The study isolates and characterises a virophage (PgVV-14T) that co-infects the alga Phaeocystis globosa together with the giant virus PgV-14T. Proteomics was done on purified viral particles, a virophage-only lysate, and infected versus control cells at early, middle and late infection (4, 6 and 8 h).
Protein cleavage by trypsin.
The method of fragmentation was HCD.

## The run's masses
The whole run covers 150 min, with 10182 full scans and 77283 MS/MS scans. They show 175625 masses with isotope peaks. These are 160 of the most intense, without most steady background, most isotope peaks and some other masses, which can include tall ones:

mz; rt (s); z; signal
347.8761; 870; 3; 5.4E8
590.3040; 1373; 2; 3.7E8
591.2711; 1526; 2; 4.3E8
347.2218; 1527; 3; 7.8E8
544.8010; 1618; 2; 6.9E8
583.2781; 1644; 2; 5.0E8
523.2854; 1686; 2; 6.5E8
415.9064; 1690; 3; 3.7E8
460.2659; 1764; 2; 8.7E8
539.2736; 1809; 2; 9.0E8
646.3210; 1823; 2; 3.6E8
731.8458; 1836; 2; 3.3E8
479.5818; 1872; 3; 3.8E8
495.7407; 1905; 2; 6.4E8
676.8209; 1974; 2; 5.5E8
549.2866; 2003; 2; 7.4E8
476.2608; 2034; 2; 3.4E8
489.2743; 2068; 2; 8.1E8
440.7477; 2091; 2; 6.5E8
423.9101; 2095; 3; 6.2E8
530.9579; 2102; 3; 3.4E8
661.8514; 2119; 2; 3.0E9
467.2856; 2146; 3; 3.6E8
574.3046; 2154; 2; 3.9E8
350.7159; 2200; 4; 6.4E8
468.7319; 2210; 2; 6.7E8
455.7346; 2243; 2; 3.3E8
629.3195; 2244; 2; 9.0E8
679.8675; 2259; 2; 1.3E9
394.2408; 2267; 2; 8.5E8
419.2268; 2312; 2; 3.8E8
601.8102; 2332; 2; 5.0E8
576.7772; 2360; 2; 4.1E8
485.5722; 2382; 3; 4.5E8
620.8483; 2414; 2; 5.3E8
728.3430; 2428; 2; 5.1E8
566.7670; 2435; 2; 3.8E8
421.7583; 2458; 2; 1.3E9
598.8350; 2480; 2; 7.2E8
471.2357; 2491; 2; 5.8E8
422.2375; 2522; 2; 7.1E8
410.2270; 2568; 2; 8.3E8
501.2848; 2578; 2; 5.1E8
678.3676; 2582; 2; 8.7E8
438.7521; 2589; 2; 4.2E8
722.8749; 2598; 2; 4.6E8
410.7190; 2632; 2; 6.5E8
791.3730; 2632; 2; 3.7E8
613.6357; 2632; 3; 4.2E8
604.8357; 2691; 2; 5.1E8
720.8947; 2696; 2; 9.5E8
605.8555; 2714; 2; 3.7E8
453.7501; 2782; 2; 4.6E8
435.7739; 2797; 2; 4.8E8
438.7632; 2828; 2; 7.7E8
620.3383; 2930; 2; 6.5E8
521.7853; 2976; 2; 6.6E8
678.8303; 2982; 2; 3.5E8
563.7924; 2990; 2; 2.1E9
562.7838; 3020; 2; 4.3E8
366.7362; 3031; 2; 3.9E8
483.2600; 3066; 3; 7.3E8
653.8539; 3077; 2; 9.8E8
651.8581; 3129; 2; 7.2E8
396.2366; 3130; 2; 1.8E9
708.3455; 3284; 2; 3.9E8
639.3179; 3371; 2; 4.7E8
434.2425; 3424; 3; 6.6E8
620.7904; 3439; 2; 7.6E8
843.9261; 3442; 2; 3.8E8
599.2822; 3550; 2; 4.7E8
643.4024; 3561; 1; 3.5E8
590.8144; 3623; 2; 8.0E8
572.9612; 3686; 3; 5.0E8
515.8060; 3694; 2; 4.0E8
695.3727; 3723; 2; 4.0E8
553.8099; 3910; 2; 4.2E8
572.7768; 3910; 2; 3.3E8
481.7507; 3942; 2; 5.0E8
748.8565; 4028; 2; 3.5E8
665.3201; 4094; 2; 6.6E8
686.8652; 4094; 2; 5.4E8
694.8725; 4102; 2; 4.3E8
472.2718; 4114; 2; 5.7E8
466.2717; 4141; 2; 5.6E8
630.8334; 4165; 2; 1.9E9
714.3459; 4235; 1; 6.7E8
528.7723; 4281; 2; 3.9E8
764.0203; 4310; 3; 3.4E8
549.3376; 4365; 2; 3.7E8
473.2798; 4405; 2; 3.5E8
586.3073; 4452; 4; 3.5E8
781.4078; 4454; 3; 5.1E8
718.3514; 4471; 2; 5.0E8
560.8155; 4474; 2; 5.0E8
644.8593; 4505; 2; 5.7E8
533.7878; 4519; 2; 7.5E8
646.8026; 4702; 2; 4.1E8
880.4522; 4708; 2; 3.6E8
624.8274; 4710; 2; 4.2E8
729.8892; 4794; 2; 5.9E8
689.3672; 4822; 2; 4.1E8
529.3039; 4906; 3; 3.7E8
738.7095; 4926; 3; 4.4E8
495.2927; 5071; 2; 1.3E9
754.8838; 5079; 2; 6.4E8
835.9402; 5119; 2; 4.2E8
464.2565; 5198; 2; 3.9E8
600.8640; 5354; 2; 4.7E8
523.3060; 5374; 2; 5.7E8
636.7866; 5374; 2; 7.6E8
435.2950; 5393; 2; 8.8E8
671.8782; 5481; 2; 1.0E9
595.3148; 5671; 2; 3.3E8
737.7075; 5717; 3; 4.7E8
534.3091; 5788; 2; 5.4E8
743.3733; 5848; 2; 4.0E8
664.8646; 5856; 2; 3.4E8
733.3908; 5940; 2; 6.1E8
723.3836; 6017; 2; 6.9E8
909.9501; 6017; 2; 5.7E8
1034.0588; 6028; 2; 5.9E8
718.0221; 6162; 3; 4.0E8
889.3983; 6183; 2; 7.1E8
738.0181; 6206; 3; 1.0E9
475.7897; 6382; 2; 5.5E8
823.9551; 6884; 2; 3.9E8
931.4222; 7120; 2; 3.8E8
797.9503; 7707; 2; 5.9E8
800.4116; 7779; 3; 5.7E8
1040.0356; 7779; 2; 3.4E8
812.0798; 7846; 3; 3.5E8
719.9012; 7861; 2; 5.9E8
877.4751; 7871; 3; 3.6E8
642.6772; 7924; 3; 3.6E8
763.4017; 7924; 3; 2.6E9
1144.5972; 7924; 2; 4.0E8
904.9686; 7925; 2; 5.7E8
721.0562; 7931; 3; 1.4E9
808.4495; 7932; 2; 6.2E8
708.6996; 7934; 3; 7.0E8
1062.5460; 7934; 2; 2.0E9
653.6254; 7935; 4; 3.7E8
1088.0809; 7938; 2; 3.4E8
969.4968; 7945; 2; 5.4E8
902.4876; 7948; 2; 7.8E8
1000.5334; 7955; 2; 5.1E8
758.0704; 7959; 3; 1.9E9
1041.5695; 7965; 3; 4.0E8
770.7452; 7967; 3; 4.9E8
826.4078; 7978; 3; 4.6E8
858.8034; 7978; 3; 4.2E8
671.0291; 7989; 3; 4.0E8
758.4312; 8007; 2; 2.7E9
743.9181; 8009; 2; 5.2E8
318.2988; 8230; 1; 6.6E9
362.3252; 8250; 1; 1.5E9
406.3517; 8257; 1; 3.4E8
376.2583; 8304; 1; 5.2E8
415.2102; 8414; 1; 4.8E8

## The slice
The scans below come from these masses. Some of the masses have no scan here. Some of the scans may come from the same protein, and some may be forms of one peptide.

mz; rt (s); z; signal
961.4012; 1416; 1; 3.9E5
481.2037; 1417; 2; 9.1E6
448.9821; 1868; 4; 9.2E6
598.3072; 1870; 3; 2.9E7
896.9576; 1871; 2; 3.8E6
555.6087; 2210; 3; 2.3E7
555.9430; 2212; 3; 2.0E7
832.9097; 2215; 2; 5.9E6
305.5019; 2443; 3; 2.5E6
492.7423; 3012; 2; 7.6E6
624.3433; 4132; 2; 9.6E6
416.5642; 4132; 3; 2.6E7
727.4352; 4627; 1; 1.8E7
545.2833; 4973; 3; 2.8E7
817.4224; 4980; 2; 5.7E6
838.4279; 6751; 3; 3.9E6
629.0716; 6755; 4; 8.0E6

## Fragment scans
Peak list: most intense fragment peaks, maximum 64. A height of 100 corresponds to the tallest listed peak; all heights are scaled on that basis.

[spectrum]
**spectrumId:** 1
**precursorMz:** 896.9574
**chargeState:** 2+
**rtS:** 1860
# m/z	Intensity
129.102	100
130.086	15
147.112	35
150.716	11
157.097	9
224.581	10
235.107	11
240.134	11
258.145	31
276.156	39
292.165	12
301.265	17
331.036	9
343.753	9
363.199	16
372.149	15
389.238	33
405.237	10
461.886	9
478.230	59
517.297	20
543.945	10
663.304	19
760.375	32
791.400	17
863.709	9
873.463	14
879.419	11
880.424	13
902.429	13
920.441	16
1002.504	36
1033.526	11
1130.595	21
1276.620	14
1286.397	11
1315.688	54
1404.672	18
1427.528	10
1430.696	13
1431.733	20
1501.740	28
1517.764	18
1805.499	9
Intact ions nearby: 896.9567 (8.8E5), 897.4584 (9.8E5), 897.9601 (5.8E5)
Marked peaks: 147.112 (y1 +K), 276.156 (y2 +E), 389.238 (y3 +L), 517.297 (y4 +Q), 760.375 (y6 +NE), 873.463 (y7 +I), 1002.504 (y8 +E), 1130.595 (y9 +K), 1315.688 (y11 +GQ), 1430.696 (y12 +D), 1501.740 (y13 +A), 292.165 (b2 +KY), 363.199 (b3 +A), 478.230 (b4 +D), 663.304 (b6 +GQ), 791.400 (b7 +K), 920.441 (b8 +E), 1033.526 (b9 +I), 1276.620 (b11 +NE), 1404.672 (b12 +Q), 1517.764 (b13 +L), 129.102 (y1-H2O), 130.086 (y1-NH3), 258.145 (y2-H2O), 902.429 (b8-H2O), 235.107 (internal YA), 372.149 (internal NEQ)
Sequences that fit:
1. KYADGQKEINEQLEK | 99%
Source protein: Ribosomal protein L3 (PANT1444_LOCUS20510, A0A7S0NGC1, Phaeocystis antarctica)

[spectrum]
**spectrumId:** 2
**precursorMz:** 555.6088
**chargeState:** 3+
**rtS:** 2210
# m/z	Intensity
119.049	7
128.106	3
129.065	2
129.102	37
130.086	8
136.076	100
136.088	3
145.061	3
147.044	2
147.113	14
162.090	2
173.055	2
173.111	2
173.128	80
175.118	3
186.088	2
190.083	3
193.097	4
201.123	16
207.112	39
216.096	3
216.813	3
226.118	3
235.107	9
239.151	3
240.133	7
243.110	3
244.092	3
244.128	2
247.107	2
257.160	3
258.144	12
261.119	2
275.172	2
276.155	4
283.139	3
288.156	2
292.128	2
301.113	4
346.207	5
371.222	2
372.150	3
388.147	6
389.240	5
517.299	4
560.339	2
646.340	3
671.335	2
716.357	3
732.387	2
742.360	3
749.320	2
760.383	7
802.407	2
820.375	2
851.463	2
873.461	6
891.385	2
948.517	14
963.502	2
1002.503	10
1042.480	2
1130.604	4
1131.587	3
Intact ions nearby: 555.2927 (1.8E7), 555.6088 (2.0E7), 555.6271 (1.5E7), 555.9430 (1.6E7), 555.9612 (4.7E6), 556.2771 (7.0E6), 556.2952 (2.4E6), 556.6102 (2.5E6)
Against scan 1, the neutral mass is about 128.10 Da lighter. Recurring here: scan 1's y1, y2, y3, y4, y6, y7, y8 and y9. Moved by the same mass: scan 1's b3 to 235.107 (b2 here).
Marked peaks: 147.113 (y1 +K), 276.155 (y2 +E), 389.240 (y3 +L), 517.299 (y4 +Q), 646.340 (y5 +E), 760.383 (y6 +N), 873.461 (y7 +I), 1002.503 (y8 +E), 1130.604 (y9 +K), 235.107 (b2 +YA), 129.102 (y1-H2O), 130.086 (y1-NH3), 258.144 (y2-H2O), 207.112 (a2), 145.061 (internal DG-CO), 173.055 (internal DG), 186.088 (internal GQ), 216.096 (internal NE-CO), 244.092 (internal NE), 257.160 (internal QK), 301.113 (internal DGQ), 372.150 (internal NEQ), 136.076 (Y immonium)
Sequences that fit:
1. YADGQKEINEQLEK | 99%
Source protein: Ribosomal protein L3 (PANT1444_LOCUS20510, A0A7S0NGC1, Phaeocystis antarctica)

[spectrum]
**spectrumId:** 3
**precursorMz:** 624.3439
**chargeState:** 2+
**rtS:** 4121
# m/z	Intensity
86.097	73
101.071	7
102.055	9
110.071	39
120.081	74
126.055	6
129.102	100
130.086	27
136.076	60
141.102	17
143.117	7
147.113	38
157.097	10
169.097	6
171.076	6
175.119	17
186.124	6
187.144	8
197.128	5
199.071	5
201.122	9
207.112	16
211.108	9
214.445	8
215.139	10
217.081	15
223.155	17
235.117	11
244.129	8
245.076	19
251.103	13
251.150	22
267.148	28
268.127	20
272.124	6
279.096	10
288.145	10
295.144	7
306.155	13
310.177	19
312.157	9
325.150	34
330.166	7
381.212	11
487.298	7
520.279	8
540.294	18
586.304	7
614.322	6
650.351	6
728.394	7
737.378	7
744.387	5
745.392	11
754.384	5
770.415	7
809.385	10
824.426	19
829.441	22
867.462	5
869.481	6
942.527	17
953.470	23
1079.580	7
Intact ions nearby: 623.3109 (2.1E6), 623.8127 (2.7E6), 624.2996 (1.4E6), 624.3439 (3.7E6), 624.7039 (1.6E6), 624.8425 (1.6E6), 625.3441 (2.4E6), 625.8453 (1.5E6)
Marked peaks: 147.113 (y1 +K), 310.177 (y2 +Y), 381.212 (y3 +A), 728.394 (y6 +AYL), 829.441 (y7 +T), 942.527 (y8 +L), 1079.580 (y9 +H), 540.294 (y9^2), 169.097 (b2 +AP), 306.155 (b3 +H), 520.279 (b5 +LT), 754.384 (b7 +AY), 867.462 (b8 +L), 129.102 (y1-H2O), 130.086 (y1-NH3), 288.145 (b3-H2O), 141.102 (a2), 86.097 (L/I immonium), 110.071 (H immonium), 136.076 (Y immonium)
Sequences that fit:
1. APHLTAYLAYK | 99%
Source protein: Ribosomal protein L3 (PANT1444_LOCUS20510, A0A7S0NGC1, Phaeocystis antarctica)

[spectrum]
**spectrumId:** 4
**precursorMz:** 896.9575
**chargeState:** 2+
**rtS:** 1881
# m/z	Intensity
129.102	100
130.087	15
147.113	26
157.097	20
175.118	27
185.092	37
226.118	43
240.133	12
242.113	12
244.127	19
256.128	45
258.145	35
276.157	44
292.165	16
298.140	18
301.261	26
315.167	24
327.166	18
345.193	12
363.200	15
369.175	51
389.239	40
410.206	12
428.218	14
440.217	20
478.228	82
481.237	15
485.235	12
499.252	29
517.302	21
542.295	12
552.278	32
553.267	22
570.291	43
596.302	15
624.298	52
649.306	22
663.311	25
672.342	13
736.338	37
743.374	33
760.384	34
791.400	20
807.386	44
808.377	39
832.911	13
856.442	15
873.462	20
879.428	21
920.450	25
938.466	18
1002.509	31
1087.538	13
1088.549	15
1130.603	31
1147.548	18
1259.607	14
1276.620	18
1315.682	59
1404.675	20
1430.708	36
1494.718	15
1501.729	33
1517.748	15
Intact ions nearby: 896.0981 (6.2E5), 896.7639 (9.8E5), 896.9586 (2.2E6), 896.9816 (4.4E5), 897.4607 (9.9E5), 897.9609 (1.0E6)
The same precursor as scan 1 and at about the same time. Shared peaks include that scan's y4, y6, y7, y8, y9, y11, y12 and y13.
Marked peaks: 147.113 (y1 +K), 276.157 (y2 +E), 389.239 (y3 +L), 517.302 (y4 +Q), 760.384 (y6 +NE), 873.462 (y7 +I), 1002.509 (y8 +E), 1130.603 (y9 +K), 1315.682 (y11 +GQ), 1430.708 (y12 +D), 1501.729 (y13 +A), 832.911 (y14^2 +Y), 292.165 (b2 +KY), 363.200 (b3 +A), 478.228 (b4 +D), 663.311 (b6 +GQ), 791.400 (b7 +K), 920.450 (b8 +E), 1276.620 (b11 +INE), 1404.675 (b12 +Q), 1517.748 (b13 +L), 129.102 (y1-H2O), 130.087 (y1-NH3), 258.145 (y2-H2O), 856.442 (y7-NH3), 345.193 (b3-H2O), 485.235 (internal INEQ)
Sequences that fit:
1. KYADGQKEINEQLEK | 99%
Source protein: Ribosomal protein L3 (PANT1444_LOCUS20510, A0A7S0NGC1, Phaeocystis antarctica)

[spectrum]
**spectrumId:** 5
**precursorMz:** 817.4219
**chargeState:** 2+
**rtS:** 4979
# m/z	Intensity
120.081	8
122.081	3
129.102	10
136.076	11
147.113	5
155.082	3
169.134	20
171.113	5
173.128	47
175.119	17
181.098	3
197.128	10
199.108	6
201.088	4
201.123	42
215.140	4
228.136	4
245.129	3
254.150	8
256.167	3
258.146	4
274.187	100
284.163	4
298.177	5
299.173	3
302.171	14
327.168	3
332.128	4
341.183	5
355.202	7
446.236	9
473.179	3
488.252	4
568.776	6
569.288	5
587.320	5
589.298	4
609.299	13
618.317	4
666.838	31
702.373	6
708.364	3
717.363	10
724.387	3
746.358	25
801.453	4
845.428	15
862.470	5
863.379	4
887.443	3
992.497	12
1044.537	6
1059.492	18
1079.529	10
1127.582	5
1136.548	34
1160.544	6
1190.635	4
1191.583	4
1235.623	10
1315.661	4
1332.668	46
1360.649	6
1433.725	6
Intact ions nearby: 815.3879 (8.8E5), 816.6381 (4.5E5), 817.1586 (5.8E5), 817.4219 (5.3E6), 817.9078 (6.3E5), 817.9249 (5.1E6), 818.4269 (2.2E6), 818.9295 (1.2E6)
Marked peaks: 175.119 (y1 +R), 274.187 (y2 +V), 446.236 (y4 +GN[+0.9840]), 609.299 (y5 +Y), 746.358 (y6 +H), 845.428 (y7 +V), 992.497 (y8 +F), 1079.529 (y9 +S), 1136.548 (y10 +G), 568.776 (y10^2), 1235.623 (y11 +V), 618.317 (y11^2), 1332.668 (y12 +P), 666.838 (y12^2), 1433.725 (y13 +T), 717.363 (y13^2), 201.123 (b2 +SI), 302.171 (b3 +T), 1360.649 (b13), 708.364 (y13-H2O^2), 284.163 (b3-H2O), 173.128 (a2), 169.134 (internal PV-CO), 171.113 (internal TP-CO), 181.098 (internal TP-H2O), 197.128 (internal PV), 199.108 (internal TP), 215.140 (internal IT), 254.150 (internal PVG), 298.177 (internal TPV), 341.183 (internal PVGS), 473.179 (internal HYGN[+0.9840]), 488.252 (internal PVGSF), 587.320 (internal PVGSFV), 120.081 (F immonium), 136.076 (Y immonium)
Sequences that fit:
1. SITPVGSFVHYGN[+0.9840]VR | 99%
Source protein: Ribosomal protein L3 (PANT1444_LOCUS20510, A0A7S0NGC1, Phaeocystis antarctica)

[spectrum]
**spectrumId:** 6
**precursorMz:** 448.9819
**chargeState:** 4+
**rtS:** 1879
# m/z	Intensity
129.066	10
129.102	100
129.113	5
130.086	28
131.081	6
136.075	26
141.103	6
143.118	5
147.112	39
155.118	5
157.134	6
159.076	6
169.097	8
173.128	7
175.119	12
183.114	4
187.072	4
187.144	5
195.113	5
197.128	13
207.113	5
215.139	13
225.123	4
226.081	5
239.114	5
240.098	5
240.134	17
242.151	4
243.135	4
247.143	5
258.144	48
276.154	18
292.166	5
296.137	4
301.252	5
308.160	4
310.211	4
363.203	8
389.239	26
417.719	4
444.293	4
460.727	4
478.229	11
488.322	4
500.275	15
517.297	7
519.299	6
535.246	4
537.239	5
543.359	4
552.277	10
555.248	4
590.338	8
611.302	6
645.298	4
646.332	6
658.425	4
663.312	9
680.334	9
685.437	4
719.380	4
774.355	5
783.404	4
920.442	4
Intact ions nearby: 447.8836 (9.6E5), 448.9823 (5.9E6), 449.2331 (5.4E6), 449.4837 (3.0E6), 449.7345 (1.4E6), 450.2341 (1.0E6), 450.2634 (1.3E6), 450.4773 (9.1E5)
Same neutral mass as scan 1, at another charge and at about the same time. Shared peaks include that scan's b3, b4, b6, b8, y1, y2, y3 and y4.
Marked peaks: 147.112 (y1 +K), 276.154 (y2 +E), 389.239 (y3 +L), 517.297 (y4 +Q), 646.332 (y5 +E), 292.166 (b2 +KY), 363.203 (b3 +A), 478.229 (b4 +D), 535.246 (b5 +G), 663.312 (b6 +Q), 920.442 (b8 +KE), 460.727 (b8^2), 129.102 (y1-H2O), 130.086 (y1-NH3), 258.144 (y2-H2O), 500.275 (y4-NH3), 645.298 (b6-H2O), 159.076 (internal AD-CO), 187.072 (internal AD), 215.139 (internal EI-CO), 225.123 (internal EI-H2O), 242.151 (internal QL), 243.135 (internal EI), 136.075 (Y immonium)
Sequences that fit:
1. KYADGQKEINEQLEK | 99%
Source protein: Ribosomal protein L3 (PANT1444_LOCUS20510, A0A7S0NGC1, Phaeocystis antarctica)

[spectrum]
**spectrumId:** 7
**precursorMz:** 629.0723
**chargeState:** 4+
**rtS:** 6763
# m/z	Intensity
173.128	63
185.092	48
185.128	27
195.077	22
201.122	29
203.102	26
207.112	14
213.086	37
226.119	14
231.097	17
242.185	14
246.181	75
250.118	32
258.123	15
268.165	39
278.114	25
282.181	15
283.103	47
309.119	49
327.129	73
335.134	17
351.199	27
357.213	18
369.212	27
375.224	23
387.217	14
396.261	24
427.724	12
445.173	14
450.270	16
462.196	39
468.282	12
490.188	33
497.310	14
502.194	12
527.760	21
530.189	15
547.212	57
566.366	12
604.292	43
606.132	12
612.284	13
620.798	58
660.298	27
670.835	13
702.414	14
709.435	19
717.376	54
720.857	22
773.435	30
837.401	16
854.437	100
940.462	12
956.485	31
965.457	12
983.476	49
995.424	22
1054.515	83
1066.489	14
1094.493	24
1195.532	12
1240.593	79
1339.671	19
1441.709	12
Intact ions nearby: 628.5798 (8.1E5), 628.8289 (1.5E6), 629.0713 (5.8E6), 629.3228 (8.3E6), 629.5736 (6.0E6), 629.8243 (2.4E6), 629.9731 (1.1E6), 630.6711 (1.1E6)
Marked peaks: 246.181 (y2 +VK), 375.224 (y3 +E), 604.292 (y5 +ND), 717.376 (y6 +L), 854.437 (y7 +H), 427.724 (y7^2), 983.476 (y8 +E), 1054.515 (y9 +A), 527.760 (y9^2), 1240.593 (y10 +W), 620.798 (y10^2), 1339.671 (y11 +V), 720.857 (y12^2 +T), 231.097 (b2 +ET), 357.213 (y3-H2O), 837.401 (y7-NH3), 612.284 (y10-NH3^2), 213.086 (b2-H2O), 327.129 (b3-H2O), 490.188 (b4-H2O), 547.212 (b5-H2O), 660.298 (b6-H2O), 956.485 (b9-H2O), 203.102 (a2), 173.128 (internal VT-CO), 201.122 (internal VT), 242.185 (internal LK), 250.118 (internal NY-CO), 258.123 (internal WA), 268.165 (internal PAV), 278.114 (internal NY), 335.134 (internal NYG), 369.212 (internal PAVT), 396.261 (internal GLKP), 468.282 (internal PAVTV)
Sequences that fit:
1. ETNYGLKPAVTVWAEHLNDEVK | 99%
Source protein: Ribosomal protein L3 (PANT1444_LOCUS20510, A0A7S0NGC1, Phaeocystis antarctica)

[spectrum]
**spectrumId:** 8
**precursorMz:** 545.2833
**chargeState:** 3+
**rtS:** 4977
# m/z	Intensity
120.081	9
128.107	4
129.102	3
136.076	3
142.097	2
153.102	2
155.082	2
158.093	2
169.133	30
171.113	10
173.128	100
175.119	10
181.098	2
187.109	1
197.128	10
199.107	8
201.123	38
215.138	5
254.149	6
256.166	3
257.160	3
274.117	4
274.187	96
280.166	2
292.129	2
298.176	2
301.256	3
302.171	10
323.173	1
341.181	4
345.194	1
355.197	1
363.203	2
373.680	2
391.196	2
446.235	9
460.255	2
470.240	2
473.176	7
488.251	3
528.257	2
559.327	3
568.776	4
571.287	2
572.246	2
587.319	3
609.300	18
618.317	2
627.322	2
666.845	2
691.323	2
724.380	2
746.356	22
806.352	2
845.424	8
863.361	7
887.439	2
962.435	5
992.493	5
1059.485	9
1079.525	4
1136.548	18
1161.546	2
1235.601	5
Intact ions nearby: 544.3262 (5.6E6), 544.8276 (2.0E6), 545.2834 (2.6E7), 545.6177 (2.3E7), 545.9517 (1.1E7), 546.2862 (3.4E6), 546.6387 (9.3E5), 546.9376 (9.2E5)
Same neutral mass as scan 5, at another charge and at about the same time. The peaks in common include scan 5's y5, y6, y7, y8, y9, y10, y10^2 and y11^2.
Marked peaks: 175.119 (y1 +R), 274.187 (y2 +V), 446.235 (y4 +GN[+0.9840]), 609.300 (y5 +Y), 746.356 (y6 +H), 373.680 (y6^2), 845.424 (y7 +V), 992.493 (y8 +F), 1079.525 (y9 +S), 1136.548 (y10 +G), 568.776 (y10^2), 618.317 (y11^2 +V), 201.123 (b2 +SI), 302.171 (b3 +T), 158.093 (y1-NH3), 257.160 (y2-NH3), 173.128 (a2), 169.133 (internal PV-CO), 171.113 (internal TP-CO), 181.098 (internal TP-H2O), 197.128 (internal PV), 199.107 (internal TP), 215.138 (internal IT), 254.149 (internal PVG), 274.117 (internal GSF-H2O), 280.166 (internal TPV-H2O), 292.129 (internal GSF), 298.176 (internal TPV), 341.181 (internal PVGS), 355.197 (internal TPVG), 391.196 (internal VGSF), 473.176 (internal HYGN[+0.9840]), 488.251 (internal PVGSF), 587.319 (internal PVGSFV), 120.081 (F immonium), 136.076 (Y immonium)
Sequences that fit:
1. SITPVGSFVHYGN[+0.9840]VR | 99%
Source protein: Ribosomal protein L3 (PANT1444_LOCUS20510, A0A7S0NGC1, Phaeocystis antarctica)

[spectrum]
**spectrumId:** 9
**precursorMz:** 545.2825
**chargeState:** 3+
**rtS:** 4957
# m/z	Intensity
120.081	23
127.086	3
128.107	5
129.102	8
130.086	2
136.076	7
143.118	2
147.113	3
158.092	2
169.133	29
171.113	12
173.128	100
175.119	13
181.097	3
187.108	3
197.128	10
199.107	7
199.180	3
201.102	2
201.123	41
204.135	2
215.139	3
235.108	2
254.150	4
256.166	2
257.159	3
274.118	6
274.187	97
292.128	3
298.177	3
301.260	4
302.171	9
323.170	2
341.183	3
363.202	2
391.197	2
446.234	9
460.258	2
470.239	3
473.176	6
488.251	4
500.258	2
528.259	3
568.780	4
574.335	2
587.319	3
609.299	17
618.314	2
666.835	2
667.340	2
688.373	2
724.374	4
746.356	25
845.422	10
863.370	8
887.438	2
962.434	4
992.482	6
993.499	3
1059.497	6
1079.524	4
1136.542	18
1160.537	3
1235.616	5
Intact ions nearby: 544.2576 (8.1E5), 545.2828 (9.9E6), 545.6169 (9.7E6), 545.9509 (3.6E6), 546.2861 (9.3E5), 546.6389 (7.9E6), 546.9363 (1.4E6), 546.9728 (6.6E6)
The same precursor as scan 8 and at about the same time. Shared peaks include that scan's y5, y6, y7, y8, y9, y10, y10^2 and y11^2.
Marked peaks: 175.119 (y1 +R), 274.187 (y2 +V), 446.234 (y4 +GN[+0.9840]), 609.299 (y5 +Y), 746.356 (y6 +H), 845.422 (y7 +V), 992.482 (y8 +F), 1079.524 (y9 +S), 1136.542 (y10 +G), 568.780 (y10^2), 1235.616 (y11 +V), 618.314 (y11^2), 666.835 (y12^2 +P), 201.123 (b2 +SI), 302.171 (b3 +T), 158.092 (y1-NH3), 257.159 (y2-NH3), 173.128 (a2), 169.133 (internal PV-CO), 171.113 (internal TP-CO), 181.097 (internal TP-H2O), 197.128 (internal PV), 199.107 (internal TP), 215.139 (internal IT), 235.108 (internal SF), 254.150 (internal PVG), 274.118 (internal GSF-H2O), 292.128 (internal GSF), 298.177 (internal TPV), 341.183 (internal PVGS), 391.197 (internal VGSF), 473.176 (internal HYGN[+0.9840]), 488.251 (internal PVGSF), 587.319 (internal PVGSFV), 120.081 (F immonium), 136.076 (Y immonium), 667.340 (y12^2+i)
Sequences that fit:
1. SITPVGSFVHYGN[+0.9840]VR | 99%
Source protein: Ribosomal protein L3 (PANT1444_LOCUS20510, A0A7S0NGC1, Phaeocystis antarctica)

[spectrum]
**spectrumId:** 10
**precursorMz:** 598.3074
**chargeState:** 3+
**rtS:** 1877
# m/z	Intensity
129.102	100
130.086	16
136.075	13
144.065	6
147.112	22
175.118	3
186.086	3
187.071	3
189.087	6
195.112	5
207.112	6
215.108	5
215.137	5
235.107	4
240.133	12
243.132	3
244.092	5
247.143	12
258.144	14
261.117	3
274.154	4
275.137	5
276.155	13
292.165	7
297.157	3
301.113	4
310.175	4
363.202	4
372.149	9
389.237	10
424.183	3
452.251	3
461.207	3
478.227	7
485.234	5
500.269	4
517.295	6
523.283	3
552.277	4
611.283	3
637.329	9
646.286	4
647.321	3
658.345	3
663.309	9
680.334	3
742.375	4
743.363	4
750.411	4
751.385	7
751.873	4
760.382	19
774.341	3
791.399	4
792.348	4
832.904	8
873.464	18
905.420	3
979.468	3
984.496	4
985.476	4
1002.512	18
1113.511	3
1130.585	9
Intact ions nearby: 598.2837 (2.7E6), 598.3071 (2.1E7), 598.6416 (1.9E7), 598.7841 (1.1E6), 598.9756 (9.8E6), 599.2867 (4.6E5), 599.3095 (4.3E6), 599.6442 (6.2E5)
The same neutral mass as scan 4, at another charge and at about the same time. Shared peaks include that scan's y2, y3, y4, y6, y7, y8, y9 and y14^2.
Marked peaks: 147.112 (y1 +K), 276.155 (y2 +E), 389.237 (y3 +L), 517.295 (y4 +Q), 760.382 (y6 +NE), 873.464 (y7 +I), 1002.512 (y8 +E), 1130.585 (y9 +K), 658.345 (y11^2 +GQ), 751.385 (y13^2 +AD), 832.904 (y14^2 +Y), 292.165 (b2 +KY), 363.202 (b3 +A), 478.227 (b4 +D), 663.309 (b6 +GQ), 791.399 (b7 +K), 129.102 (y1-H2O), 130.086 (y1-NH3), 258.144 (y2-H2O), 500.269 (y4-NH3), 742.375 (y6-H2O), 743.363 (y6-NH3), 984.496 (y8-H2O), 985.476 (y8-NH3), 274.154 (b2-H2O), 275.137 (b2-NH3), 461.207 (b4-NH3), 646.286 (b6-NH3), 186.086 (internal GQ), 187.071 (internal AD), 207.112 (internal YA-CO), 215.137 (internal EI-CO), 235.107 (internal YA), 243.132 (internal EI), 244.092 (internal NE), 301.113 (internal DGQ), 372.149 (internal NEQ), 485.234 (internal INEQ), 136.075 (Y immonium)
Sequences that fit:
1. KYADGQKEINEQLEK | 99%
Source protein: Ribosomal protein L3 (PANT1444_LOCUS20510, A0A7S0NGC1, Phaeocystis antarctica)

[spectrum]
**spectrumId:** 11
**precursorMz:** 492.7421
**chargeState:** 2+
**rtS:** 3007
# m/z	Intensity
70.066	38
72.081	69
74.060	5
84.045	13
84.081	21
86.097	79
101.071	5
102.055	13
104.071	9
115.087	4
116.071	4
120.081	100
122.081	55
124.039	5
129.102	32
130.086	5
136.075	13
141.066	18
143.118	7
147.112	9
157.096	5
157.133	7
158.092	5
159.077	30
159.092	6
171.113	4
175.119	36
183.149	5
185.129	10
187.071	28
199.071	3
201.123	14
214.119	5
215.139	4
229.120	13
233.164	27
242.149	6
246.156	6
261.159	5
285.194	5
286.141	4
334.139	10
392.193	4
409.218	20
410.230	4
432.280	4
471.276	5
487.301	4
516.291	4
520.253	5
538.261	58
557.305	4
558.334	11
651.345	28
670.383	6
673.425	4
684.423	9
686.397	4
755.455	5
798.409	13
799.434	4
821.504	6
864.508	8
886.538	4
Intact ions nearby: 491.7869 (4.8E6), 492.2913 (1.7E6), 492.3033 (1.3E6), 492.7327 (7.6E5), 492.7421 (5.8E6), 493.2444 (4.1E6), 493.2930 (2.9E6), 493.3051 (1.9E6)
Marked peaks: 175.119 (y1 +R), 246.156 (y2 +A), 409.218 (y3 +Y), 538.261 (y4 +E), 651.345 (y5 +I), 798.409 (y6 +F), 187.071 (b2 +GE), 334.139 (b3 +F), 158.092 (y1-NH3), 392.193 (y3-NH3), 520.253 (y4-H2O), 159.077 (a2), 233.164 (internal FI-CO), 261.159 (internal FI), 84.045 (E-H2O immonium), 86.097 (L/I immonium), 102.055 (E immonium), 120.081 (F immonium), 136.075 (Y immonium)
Sequences that fit:
1. GEFIEYAR | 99%
Source protein: guanylate kinase (PANT1444_LOCUS17715, A0A7S0HXB8, Phaeocystis antarctica)

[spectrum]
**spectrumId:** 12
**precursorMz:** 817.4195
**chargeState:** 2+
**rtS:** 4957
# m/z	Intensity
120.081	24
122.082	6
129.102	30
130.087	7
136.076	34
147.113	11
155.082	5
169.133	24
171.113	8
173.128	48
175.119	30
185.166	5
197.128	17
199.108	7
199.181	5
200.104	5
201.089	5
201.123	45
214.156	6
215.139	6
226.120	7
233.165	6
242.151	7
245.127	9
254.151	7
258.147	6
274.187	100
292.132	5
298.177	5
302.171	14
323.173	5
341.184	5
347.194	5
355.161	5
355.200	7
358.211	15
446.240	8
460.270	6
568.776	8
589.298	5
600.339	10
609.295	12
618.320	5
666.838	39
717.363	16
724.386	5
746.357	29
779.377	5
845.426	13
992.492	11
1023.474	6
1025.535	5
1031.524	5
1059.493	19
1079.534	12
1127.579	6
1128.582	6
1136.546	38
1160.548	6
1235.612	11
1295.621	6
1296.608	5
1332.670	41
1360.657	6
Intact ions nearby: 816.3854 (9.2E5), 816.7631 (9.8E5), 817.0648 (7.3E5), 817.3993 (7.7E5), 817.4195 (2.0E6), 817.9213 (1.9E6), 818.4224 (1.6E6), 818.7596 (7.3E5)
The same neutral mass as scan 9, in a different charge state and at about the same time. Shared peaks include scan 9's y6, y7, y8, y9, y10, y10^2, y11 and y12^2.
Marked peaks: 175.119 (y1 +R), 274.187 (y2 +V), 446.240 (y4 +GN[+0.9840]), 609.295 (y5 +Y), 746.357 (y6 +H), 845.426 (y7 +V), 992.492 (y8 +F), 1079.534 (y9 +S), 1136.546 (y10 +G), 568.776 (y10^2), 1235.612 (y11 +V), 1332.670 (y12 +P), 666.838 (y12^2), 717.363 (y13^2 +T), 201.123 (b2 +SI), 302.171 (b3 +T), 1025.535 (b10), 1360.657 (b13 +YGN[+0.9840]), 173.128 (a2), 169.133 (internal PV-CO), 171.113 (internal TP-CO), 197.128 (internal PV), 199.108 (internal TP), 215.139 (internal IT), 254.151 (internal PVG), 292.132 (internal GSF), 298.177 (internal TPV), 341.184 (internal PVGS), 355.200 (internal TPVG), 120.081 (F immonium), 136.076 (Y immonium)
Sequences that fit:
1. SITPVGSFVHYGN[+0.9840]VR | 99%
Source protein: Ribosomal protein L3 (PANT1444_LOCUS20510, A0A7S0NGC1, Phaeocystis antarctica)

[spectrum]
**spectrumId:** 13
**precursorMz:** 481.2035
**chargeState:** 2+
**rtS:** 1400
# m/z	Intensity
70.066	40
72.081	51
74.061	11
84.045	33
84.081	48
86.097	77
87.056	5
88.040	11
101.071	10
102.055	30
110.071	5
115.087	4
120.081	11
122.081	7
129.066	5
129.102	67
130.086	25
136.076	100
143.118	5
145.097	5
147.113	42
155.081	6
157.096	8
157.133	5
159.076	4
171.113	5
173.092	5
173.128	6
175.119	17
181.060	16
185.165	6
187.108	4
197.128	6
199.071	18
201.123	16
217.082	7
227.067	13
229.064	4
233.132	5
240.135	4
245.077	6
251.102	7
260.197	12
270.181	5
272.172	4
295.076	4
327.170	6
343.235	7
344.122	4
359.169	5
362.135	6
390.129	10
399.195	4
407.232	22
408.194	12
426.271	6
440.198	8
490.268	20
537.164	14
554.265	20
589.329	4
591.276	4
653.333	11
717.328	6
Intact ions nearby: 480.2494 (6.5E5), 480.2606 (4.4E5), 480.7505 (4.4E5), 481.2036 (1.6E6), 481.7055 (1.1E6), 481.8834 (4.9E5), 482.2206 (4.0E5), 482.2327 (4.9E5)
Marked peaks: 147.113 (y1 +K), 260.197 (y2 +L), 407.232 (y3 +M[+15.9949]), 554.265 (y4 +M[+15.9949]), 717.328 (y5 +Y), 359.169 (y5^2), 245.077 (b2 +ED), 129.102 (y1-H2O), 130.086 (y1-NH3), 343.235 (y3-CH4SO), 490.268 (y4-CH4SO), 653.333 (y5-CH4SO), 327.170 (y5-CH4SO^2), 227.067 (b2-H2O), 390.129 (b3-H2O), 537.164 (b4-H2O), 102.055 (a1), 217.082 (a2), 295.076 (internal M[+15.9949]M[+15.9949]), 84.045 (E-H2O immonium), 84.081 (K-NH3 immonium), 86.097 (L/I immonium), 88.040 (D immonium), 136.076 (Y immonium)
Sequences that fit:
1. EDYM[+15.9949]M[+15.9949]LK | 99%
Source protein: Ribosomal protein L3 (PANT1444_LOCUS20510, A0A7S0NGC1, Phaeocystis antarctica)

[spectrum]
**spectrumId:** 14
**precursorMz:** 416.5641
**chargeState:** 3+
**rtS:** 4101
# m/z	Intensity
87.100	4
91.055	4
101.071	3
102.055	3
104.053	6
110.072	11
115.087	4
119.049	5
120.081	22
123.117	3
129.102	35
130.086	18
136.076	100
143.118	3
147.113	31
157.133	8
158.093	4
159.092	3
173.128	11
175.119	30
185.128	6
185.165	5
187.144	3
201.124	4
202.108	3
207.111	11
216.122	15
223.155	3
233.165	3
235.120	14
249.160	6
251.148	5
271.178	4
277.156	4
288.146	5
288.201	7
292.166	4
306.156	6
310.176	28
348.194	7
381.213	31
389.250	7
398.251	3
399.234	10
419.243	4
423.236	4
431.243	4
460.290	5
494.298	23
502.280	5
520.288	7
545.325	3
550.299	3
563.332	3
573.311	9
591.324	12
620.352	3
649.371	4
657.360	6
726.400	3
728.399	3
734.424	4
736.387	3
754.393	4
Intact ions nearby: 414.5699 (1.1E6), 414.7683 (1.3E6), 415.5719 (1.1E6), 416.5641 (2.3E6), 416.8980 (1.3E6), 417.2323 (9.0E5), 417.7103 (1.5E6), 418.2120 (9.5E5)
The same neutral mass as scan 3, in a different charge state and at about the same time. Shared peaks include that scan's b3, b5, b7, y1, y2, y3 and y6.
Marked peaks: 147.113 (y1 +K), 310.176 (y2 +Y), 381.213 (y3 +A), 494.298 (y4 +L), 657.360 (y5 +Y), 728.399 (y6 +A), 306.156 (b3 +APH), 419.243 (b4 +L), 520.288 (b5 +T), 591.324 (b6 +A), 754.393 (b7 +Y), 129.102 (y1-H2O), 130.086 (y1-NH3), 292.166 (y2-H2O), 288.146 (b3-H2O), 502.280 (b5-H2O), 573.311 (b6-H2O), 563.332 (a6), 157.133 (internal LA-CO), 185.128 (internal LA), 223.155 (internal HL-CO), 235.120 (internal PH), 249.160 (internal YL-CO), 251.148 (internal HL), 277.156 (internal YL), 348.194 (internal AYL), 423.236 (internal HLTA), 110.072 (H immonium), 136.076 (Y immonium)
Sequences that fit:
1. APHLTAYLAYK | 99%
Source protein: Ribosomal protein L3 (PANT1444_LOCUS20510, A0A7S0NGC1, Phaeocystis antarctica)

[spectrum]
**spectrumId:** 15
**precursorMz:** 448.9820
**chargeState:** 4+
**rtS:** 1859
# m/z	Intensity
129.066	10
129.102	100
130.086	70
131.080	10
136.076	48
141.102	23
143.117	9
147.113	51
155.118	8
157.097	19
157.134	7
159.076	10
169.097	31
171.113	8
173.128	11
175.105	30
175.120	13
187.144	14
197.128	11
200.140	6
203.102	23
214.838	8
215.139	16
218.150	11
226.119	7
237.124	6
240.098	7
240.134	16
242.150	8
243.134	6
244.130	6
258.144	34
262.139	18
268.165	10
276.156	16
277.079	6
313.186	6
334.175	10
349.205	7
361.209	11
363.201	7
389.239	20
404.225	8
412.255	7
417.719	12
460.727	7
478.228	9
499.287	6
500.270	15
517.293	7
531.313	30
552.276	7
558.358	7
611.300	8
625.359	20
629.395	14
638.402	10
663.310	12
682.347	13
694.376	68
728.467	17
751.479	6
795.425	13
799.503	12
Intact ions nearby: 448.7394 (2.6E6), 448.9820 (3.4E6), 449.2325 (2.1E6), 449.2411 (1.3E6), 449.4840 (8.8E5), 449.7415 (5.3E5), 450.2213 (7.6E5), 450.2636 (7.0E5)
Same precursor as scan 6 and at about the same time. Shared peaks include scan 6's b3, b4, b6, b8^2, y1, y2, y3 and y4.
Marked peaks: 147.113 (y1 +K), 276.156 (y2 +E), 389.239 (y3 +L), 517.293 (y4 +Q), 363.201 (b3 +KYA), 478.228 (b4 +D), 663.310 (b6 +GQ), 460.727 (b8^2 +KE), 129.102 (y1-H2O), 130.086 (y1-NH3), 258.144 (y2-H2O), 499.287 (y4-H2O), 500.270 (y4-NH3), 136.076 (Y immonium)
Sequences that fit:
1. KYADGQKEINEQLEK | 99%
Source protein: Ribosomal protein L3 (PANT1444_LOCUS20510, A0A7S0NGC1, Phaeocystis antarctica)

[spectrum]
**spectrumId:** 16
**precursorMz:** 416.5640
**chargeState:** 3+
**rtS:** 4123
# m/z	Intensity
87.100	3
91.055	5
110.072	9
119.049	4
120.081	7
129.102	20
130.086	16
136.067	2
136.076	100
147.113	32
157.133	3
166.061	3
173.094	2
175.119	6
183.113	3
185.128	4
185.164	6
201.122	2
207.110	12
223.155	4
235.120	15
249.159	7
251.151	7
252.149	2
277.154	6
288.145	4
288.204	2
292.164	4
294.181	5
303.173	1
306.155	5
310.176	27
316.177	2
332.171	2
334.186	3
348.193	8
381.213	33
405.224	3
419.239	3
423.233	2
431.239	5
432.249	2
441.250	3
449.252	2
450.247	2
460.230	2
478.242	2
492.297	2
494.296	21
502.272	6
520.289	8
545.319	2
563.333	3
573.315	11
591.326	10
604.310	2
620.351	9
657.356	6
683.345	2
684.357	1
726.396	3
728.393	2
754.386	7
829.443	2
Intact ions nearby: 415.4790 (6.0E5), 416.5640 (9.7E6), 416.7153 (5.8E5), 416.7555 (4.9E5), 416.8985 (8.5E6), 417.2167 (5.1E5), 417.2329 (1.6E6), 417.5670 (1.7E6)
Same precursor as scan 14 and at about the same time. Shared peaks include scan 14's b6, b7, y1, y2, y3, y4, y5 and y6.
Marked peaks: 147.113 (y1 +K), 310.176 (y2 +Y), 381.213 (y3 +A), 494.296 (y4 +L), 657.356 (y5 +Y), 728.393 (y6 +A), 829.443 (y7 +T), 306.155 (b3 +APH), 419.239 (b4 +L), 520.289 (b5 +T), 591.326 (b6 +A), 754.386 (b7 +Y), 129.102 (y1-H2O), 130.086 (y1-NH3), 292.164 (y2-H2O), 288.145 (b3-H2O), 502.272 (b5-H2O), 573.315 (b6-H2O), 563.333 (a6), 726.396 (a7), 157.133 (internal LA-CO), 173.094 (internal TA), 185.128 (internal LA), 223.155 (internal HL-CO), 235.120 (internal PH), 249.159 (internal YL-CO), 251.151 (internal HL), 277.154 (internal YL), 348.193 (internal AYL), 423.233 (internal HLTA), 449.252 (internal PHLT), 110.072 (H immonium), 136.076 (Y immonium)
Sequences that fit:
1. APHLTAYLAYK | 99%
Source protein: Ribosomal protein L3 (PANT1444_LOCUS20510, A0A7S0NGC1, Phaeocystis antarctica)

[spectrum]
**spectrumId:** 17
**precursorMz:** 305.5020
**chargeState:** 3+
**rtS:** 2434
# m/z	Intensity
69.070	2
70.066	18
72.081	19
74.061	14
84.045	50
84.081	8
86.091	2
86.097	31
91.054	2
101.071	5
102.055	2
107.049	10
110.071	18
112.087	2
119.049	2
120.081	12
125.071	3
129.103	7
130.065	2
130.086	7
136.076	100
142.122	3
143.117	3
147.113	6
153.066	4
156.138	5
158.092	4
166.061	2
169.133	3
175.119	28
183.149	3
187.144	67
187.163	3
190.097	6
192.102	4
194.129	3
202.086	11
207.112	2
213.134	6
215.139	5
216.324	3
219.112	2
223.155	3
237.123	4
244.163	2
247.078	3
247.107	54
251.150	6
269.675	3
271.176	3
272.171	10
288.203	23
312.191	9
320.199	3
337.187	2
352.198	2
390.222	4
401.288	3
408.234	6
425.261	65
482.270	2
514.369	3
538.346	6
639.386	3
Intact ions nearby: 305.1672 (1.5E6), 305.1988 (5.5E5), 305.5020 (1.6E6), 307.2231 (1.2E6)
Marked peaks: 175.119 (y1 +R), 288.203 (y2 +L), 401.288 (y3 +I), 538.346 (y4 +H), 269.675 (y4^2), 639.386 (y5 +T), 320.199 (y5^2), 158.092 (y1-NH3), 271.176 (y2-NH3), 101.071 (a2), 74.061 (T immonium), 86.097 (L/I immonium), 110.071 (H immonium), 112.087 (R-NH3 immonium)
Sequences that fit:
1. AGM[+15.9949]THILR | 98%
Source protein: Ribosomal protein L3 (PANT1444_LOCUS20510, A0A7S0NGC1, Phaeocystis antarctica)

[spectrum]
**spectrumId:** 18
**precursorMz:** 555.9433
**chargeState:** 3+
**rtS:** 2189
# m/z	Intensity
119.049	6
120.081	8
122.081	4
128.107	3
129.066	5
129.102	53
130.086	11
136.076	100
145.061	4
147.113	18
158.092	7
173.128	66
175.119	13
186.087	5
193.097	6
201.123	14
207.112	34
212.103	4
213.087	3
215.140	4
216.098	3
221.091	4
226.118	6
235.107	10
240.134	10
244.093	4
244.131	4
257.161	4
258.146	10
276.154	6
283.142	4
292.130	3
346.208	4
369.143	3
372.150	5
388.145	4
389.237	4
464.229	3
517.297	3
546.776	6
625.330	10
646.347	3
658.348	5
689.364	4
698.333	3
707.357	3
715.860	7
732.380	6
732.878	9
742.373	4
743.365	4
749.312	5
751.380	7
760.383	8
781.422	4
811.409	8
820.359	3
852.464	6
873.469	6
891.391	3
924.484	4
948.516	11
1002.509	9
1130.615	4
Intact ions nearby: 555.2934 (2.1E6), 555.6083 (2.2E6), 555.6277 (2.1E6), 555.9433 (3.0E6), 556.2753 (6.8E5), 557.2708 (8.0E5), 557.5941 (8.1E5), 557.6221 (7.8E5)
Marked peaks: 147.113 (y1 +K), 276.154 (y2 +E), 389.237 (y3 +L), 517.297 (y4 +Q), 646.347 (y5 +E), 760.383 (y6 +N), 873.469 (y7 +I), 1002.509 (y8 +E), 1130.615 (y9 +K), 658.348 (y11^2 +GQ), 715.860 (y12^2 +D), 751.380 (y13^2 +A), 235.107 (b2 +YA), 129.102 (y1-H2O), 130.086 (y1-NH3), 258.146 (y2-H2O), 742.373 (y6-H2O), 743.365 (y6-NH3), 207.112 (a2), 158.092 (internal GQ-CO), 186.087 (internal GQ), 216.098 (internal NE-CO), 244.093 (internal NE), 257.161 (internal QK), 372.150 (internal NEQ), 136.076 (Y immonium)
Sequences that fit:
1. YADGQKEINEQLEK isolated at M+1 | 99%
Source protein: Ribosomal protein L3 (PANT1444_LOCUS20510, A0A7S0NGC1, Phaeocystis antarctica)

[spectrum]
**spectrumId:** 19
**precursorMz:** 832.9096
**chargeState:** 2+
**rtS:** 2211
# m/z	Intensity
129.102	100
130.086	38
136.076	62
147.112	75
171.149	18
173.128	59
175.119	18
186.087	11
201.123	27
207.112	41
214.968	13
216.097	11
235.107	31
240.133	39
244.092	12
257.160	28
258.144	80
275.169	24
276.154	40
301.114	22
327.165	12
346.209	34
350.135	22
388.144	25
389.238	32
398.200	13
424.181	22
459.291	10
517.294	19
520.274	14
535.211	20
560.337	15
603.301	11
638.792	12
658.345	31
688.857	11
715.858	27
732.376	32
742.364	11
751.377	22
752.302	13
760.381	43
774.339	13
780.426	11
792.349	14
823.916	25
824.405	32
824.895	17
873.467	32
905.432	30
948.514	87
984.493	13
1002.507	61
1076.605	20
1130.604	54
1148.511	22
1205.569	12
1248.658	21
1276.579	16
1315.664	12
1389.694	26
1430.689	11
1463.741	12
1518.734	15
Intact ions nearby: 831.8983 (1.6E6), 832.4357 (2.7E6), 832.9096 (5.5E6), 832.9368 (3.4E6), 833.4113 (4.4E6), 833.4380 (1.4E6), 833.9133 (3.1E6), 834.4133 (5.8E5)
Same neutral mass as scan 2, in a different charge state and at about the same time. Shared peaks include scan 2's y1, y2, y3, y4, y6, y7, y8 and y9.
Marked peaks: 147.112 (y1 +K), 276.154 (y2 +E), 389.238 (y3 +L), 517.294 (y4 +Q), 760.381 (y6 +NE), 873.467 (y7 +I), 1002.507 (y8 +E), 1130.604 (y9 +K), 658.345 (y11^2 +GQ), 715.858 (y12^2 +D), 751.377 (y13^2 +A), 235.107 (b2 +YA), 350.135 (b3 +D), 535.211 (b5 +GQ), 792.349 (b7 +KE), 905.432 (b8 +I), 1148.511 (b10 +NE), 1276.579 (b11 +Q), 638.792 (b11^2), 129.102 (y1-H2O), 130.086 (y1-NH3), 258.144 (y2-H2O), 742.364 (y6-H2O), 984.493 (y8-H2O), 774.339 (b7-H2O), 207.112 (a2), 186.087 (internal GQ), 216.097 (internal NE-CO), 244.092 (internal NE), 257.160 (internal QK), 301.114 (internal DGQ), 136.076 (Y immonium)
Sequences that fit:
1. YADGQKEINEQLEK | 99%
Source protein: Ribosomal protein L3 (PANT1444_LOCUS20510, A0A7S0NGC1, Phaeocystis antarctica)

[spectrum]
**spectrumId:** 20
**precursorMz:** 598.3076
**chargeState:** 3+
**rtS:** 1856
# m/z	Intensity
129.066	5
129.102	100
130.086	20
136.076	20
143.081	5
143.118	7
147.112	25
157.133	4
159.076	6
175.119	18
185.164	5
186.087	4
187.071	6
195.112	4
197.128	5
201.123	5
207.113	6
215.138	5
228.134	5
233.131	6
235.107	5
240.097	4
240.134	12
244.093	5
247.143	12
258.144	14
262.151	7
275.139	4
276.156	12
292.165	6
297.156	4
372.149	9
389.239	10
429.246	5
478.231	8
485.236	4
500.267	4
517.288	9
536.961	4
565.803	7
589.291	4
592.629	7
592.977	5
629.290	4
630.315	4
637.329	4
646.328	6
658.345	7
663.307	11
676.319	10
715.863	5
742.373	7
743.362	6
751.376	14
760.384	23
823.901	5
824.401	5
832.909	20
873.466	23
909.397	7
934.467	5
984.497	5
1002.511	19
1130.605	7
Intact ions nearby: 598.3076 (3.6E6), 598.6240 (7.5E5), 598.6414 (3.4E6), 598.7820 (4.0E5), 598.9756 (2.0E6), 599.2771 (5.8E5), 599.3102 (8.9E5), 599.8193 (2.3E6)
The same neutral mass as scan 4, at another charge and at about the same time. Shared peaks include that scan's y1, y2, y3, y6, y7, y8, y9 and y14^2.
Marked peaks: 147.112 (y1 +K), 276.156 (y2 +E), 389.239 (y3 +L), 760.384 (y6 +NEQ), 873.466 (y7 +I), 1002.511 (y8 +E), 1130.605 (y9 +K), 565.803 (y9^2), 658.345 (y11^2 +GQ), 715.863 (y12^2 +D), 751.376 (y13^2 +A), 832.909 (y14^2 +Y), 292.165 (b2 +KY), 478.231 (b4 +AD), 663.307 (b6 +GQ), 823.901 (b14^2), 129.102 (y1-H2O), 130.086 (y1-NH3), 258.144 (y2-H2O), 500.267 (y4-NH3), 742.373 (y6-H2O), 743.362 (y6-NH3), 984.497 (y8-H2O), 824.401 (y14-NH3^2), 275.139 (b2-NH3), 592.629 (precursor-NH3^3), 159.076 (internal AD-CO), 186.087 (internal GQ), 187.071 (internal AD), 207.113 (internal YA-CO), 228.134 (internal IN), 235.107 (internal YA), 244.093 (internal NE), 372.149 (internal NEQ), 485.236 (internal INEQ), 136.076 (Y immonium)
Sequences that fit:
1. KYADGQKEINEQLEK | 99%
Source protein: Ribosomal protein L3 (PANT1444_LOCUS20510, A0A7S0NGC1, Phaeocystis antarctica)

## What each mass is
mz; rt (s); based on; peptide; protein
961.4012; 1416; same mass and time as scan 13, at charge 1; EDYM[+15.9949]M[+15.9949]LK; Ribosomal protein L3 (A0A7S0NGC1)
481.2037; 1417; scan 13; EDYM[+15.9949]M[+15.9949]LK; Ribosomal protein L3 (A0A7S0NGC1)
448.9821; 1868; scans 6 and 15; KYADGQKEINEQLEK; Ribosomal protein L3 (A0A7S0NGC1)
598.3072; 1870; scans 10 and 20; KYADGQKEINEQLEK; Ribosomal protein L3 (A0A7S0NGC1)
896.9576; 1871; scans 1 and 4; KYADGQKEINEQLEK; Ribosomal protein L3 (A0A7S0NGC1)
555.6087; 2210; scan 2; YADGQKEINEQLEK; Ribosomal protein L3 (A0A7S0NGC1)
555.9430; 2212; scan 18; YADGQKEINEQLEK isolated at M+1; Ribosomal protein L3 (A0A7S0NGC1)
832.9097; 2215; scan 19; YADGQKEINEQLEK; Ribosomal protein L3 (A0A7S0NGC1)
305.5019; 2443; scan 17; AGM[+15.9949]THILR; Ribosomal protein L3 (A0A7S0NGC1)
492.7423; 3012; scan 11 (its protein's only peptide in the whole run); GEFIEYAR; guanylate kinase (A0A7S0HXB8) (rests on one peptide)
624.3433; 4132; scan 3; APHLTAYLAYK; Ribosomal protein L3 (A0A7S0NGC1)
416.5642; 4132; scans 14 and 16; APHLTAYLAYK; Ribosomal protein L3 (A0A7S0NGC1)
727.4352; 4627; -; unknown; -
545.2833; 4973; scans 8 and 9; SITPVGSFVHYGN[+0.9840]VR; Ribosomal protein L3 (A0A7S0NGC1)
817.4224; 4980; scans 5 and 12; SITPVGSFVHYGN[+0.9840]VR; Ribosomal protein L3 (A0A7S0NGC1)
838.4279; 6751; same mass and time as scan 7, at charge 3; ETNYGLKPAVTVWAEHLNDEVK; Ribosomal protein L3 (A0A7S0NGC1)
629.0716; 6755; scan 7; ETNYGLKPAVTVWAEHLNDEVK; Ribosomal protein L3 (A0A7S0NGC1)

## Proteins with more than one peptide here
- Scans 1, 2, 3, 4, 5, 6, 7, 8, 9, 10, 12, 13, 14, 15, 16, 17, 18, 19 and 20: 7 peptides of Ribosomal protein L3 (PANT1444_LOCUS20510, A0A7S0NGC1, Phaeocystis antarctica). These scans cover residues 40-58, 94-115, 136-150 and 304-325 of its 389 residues.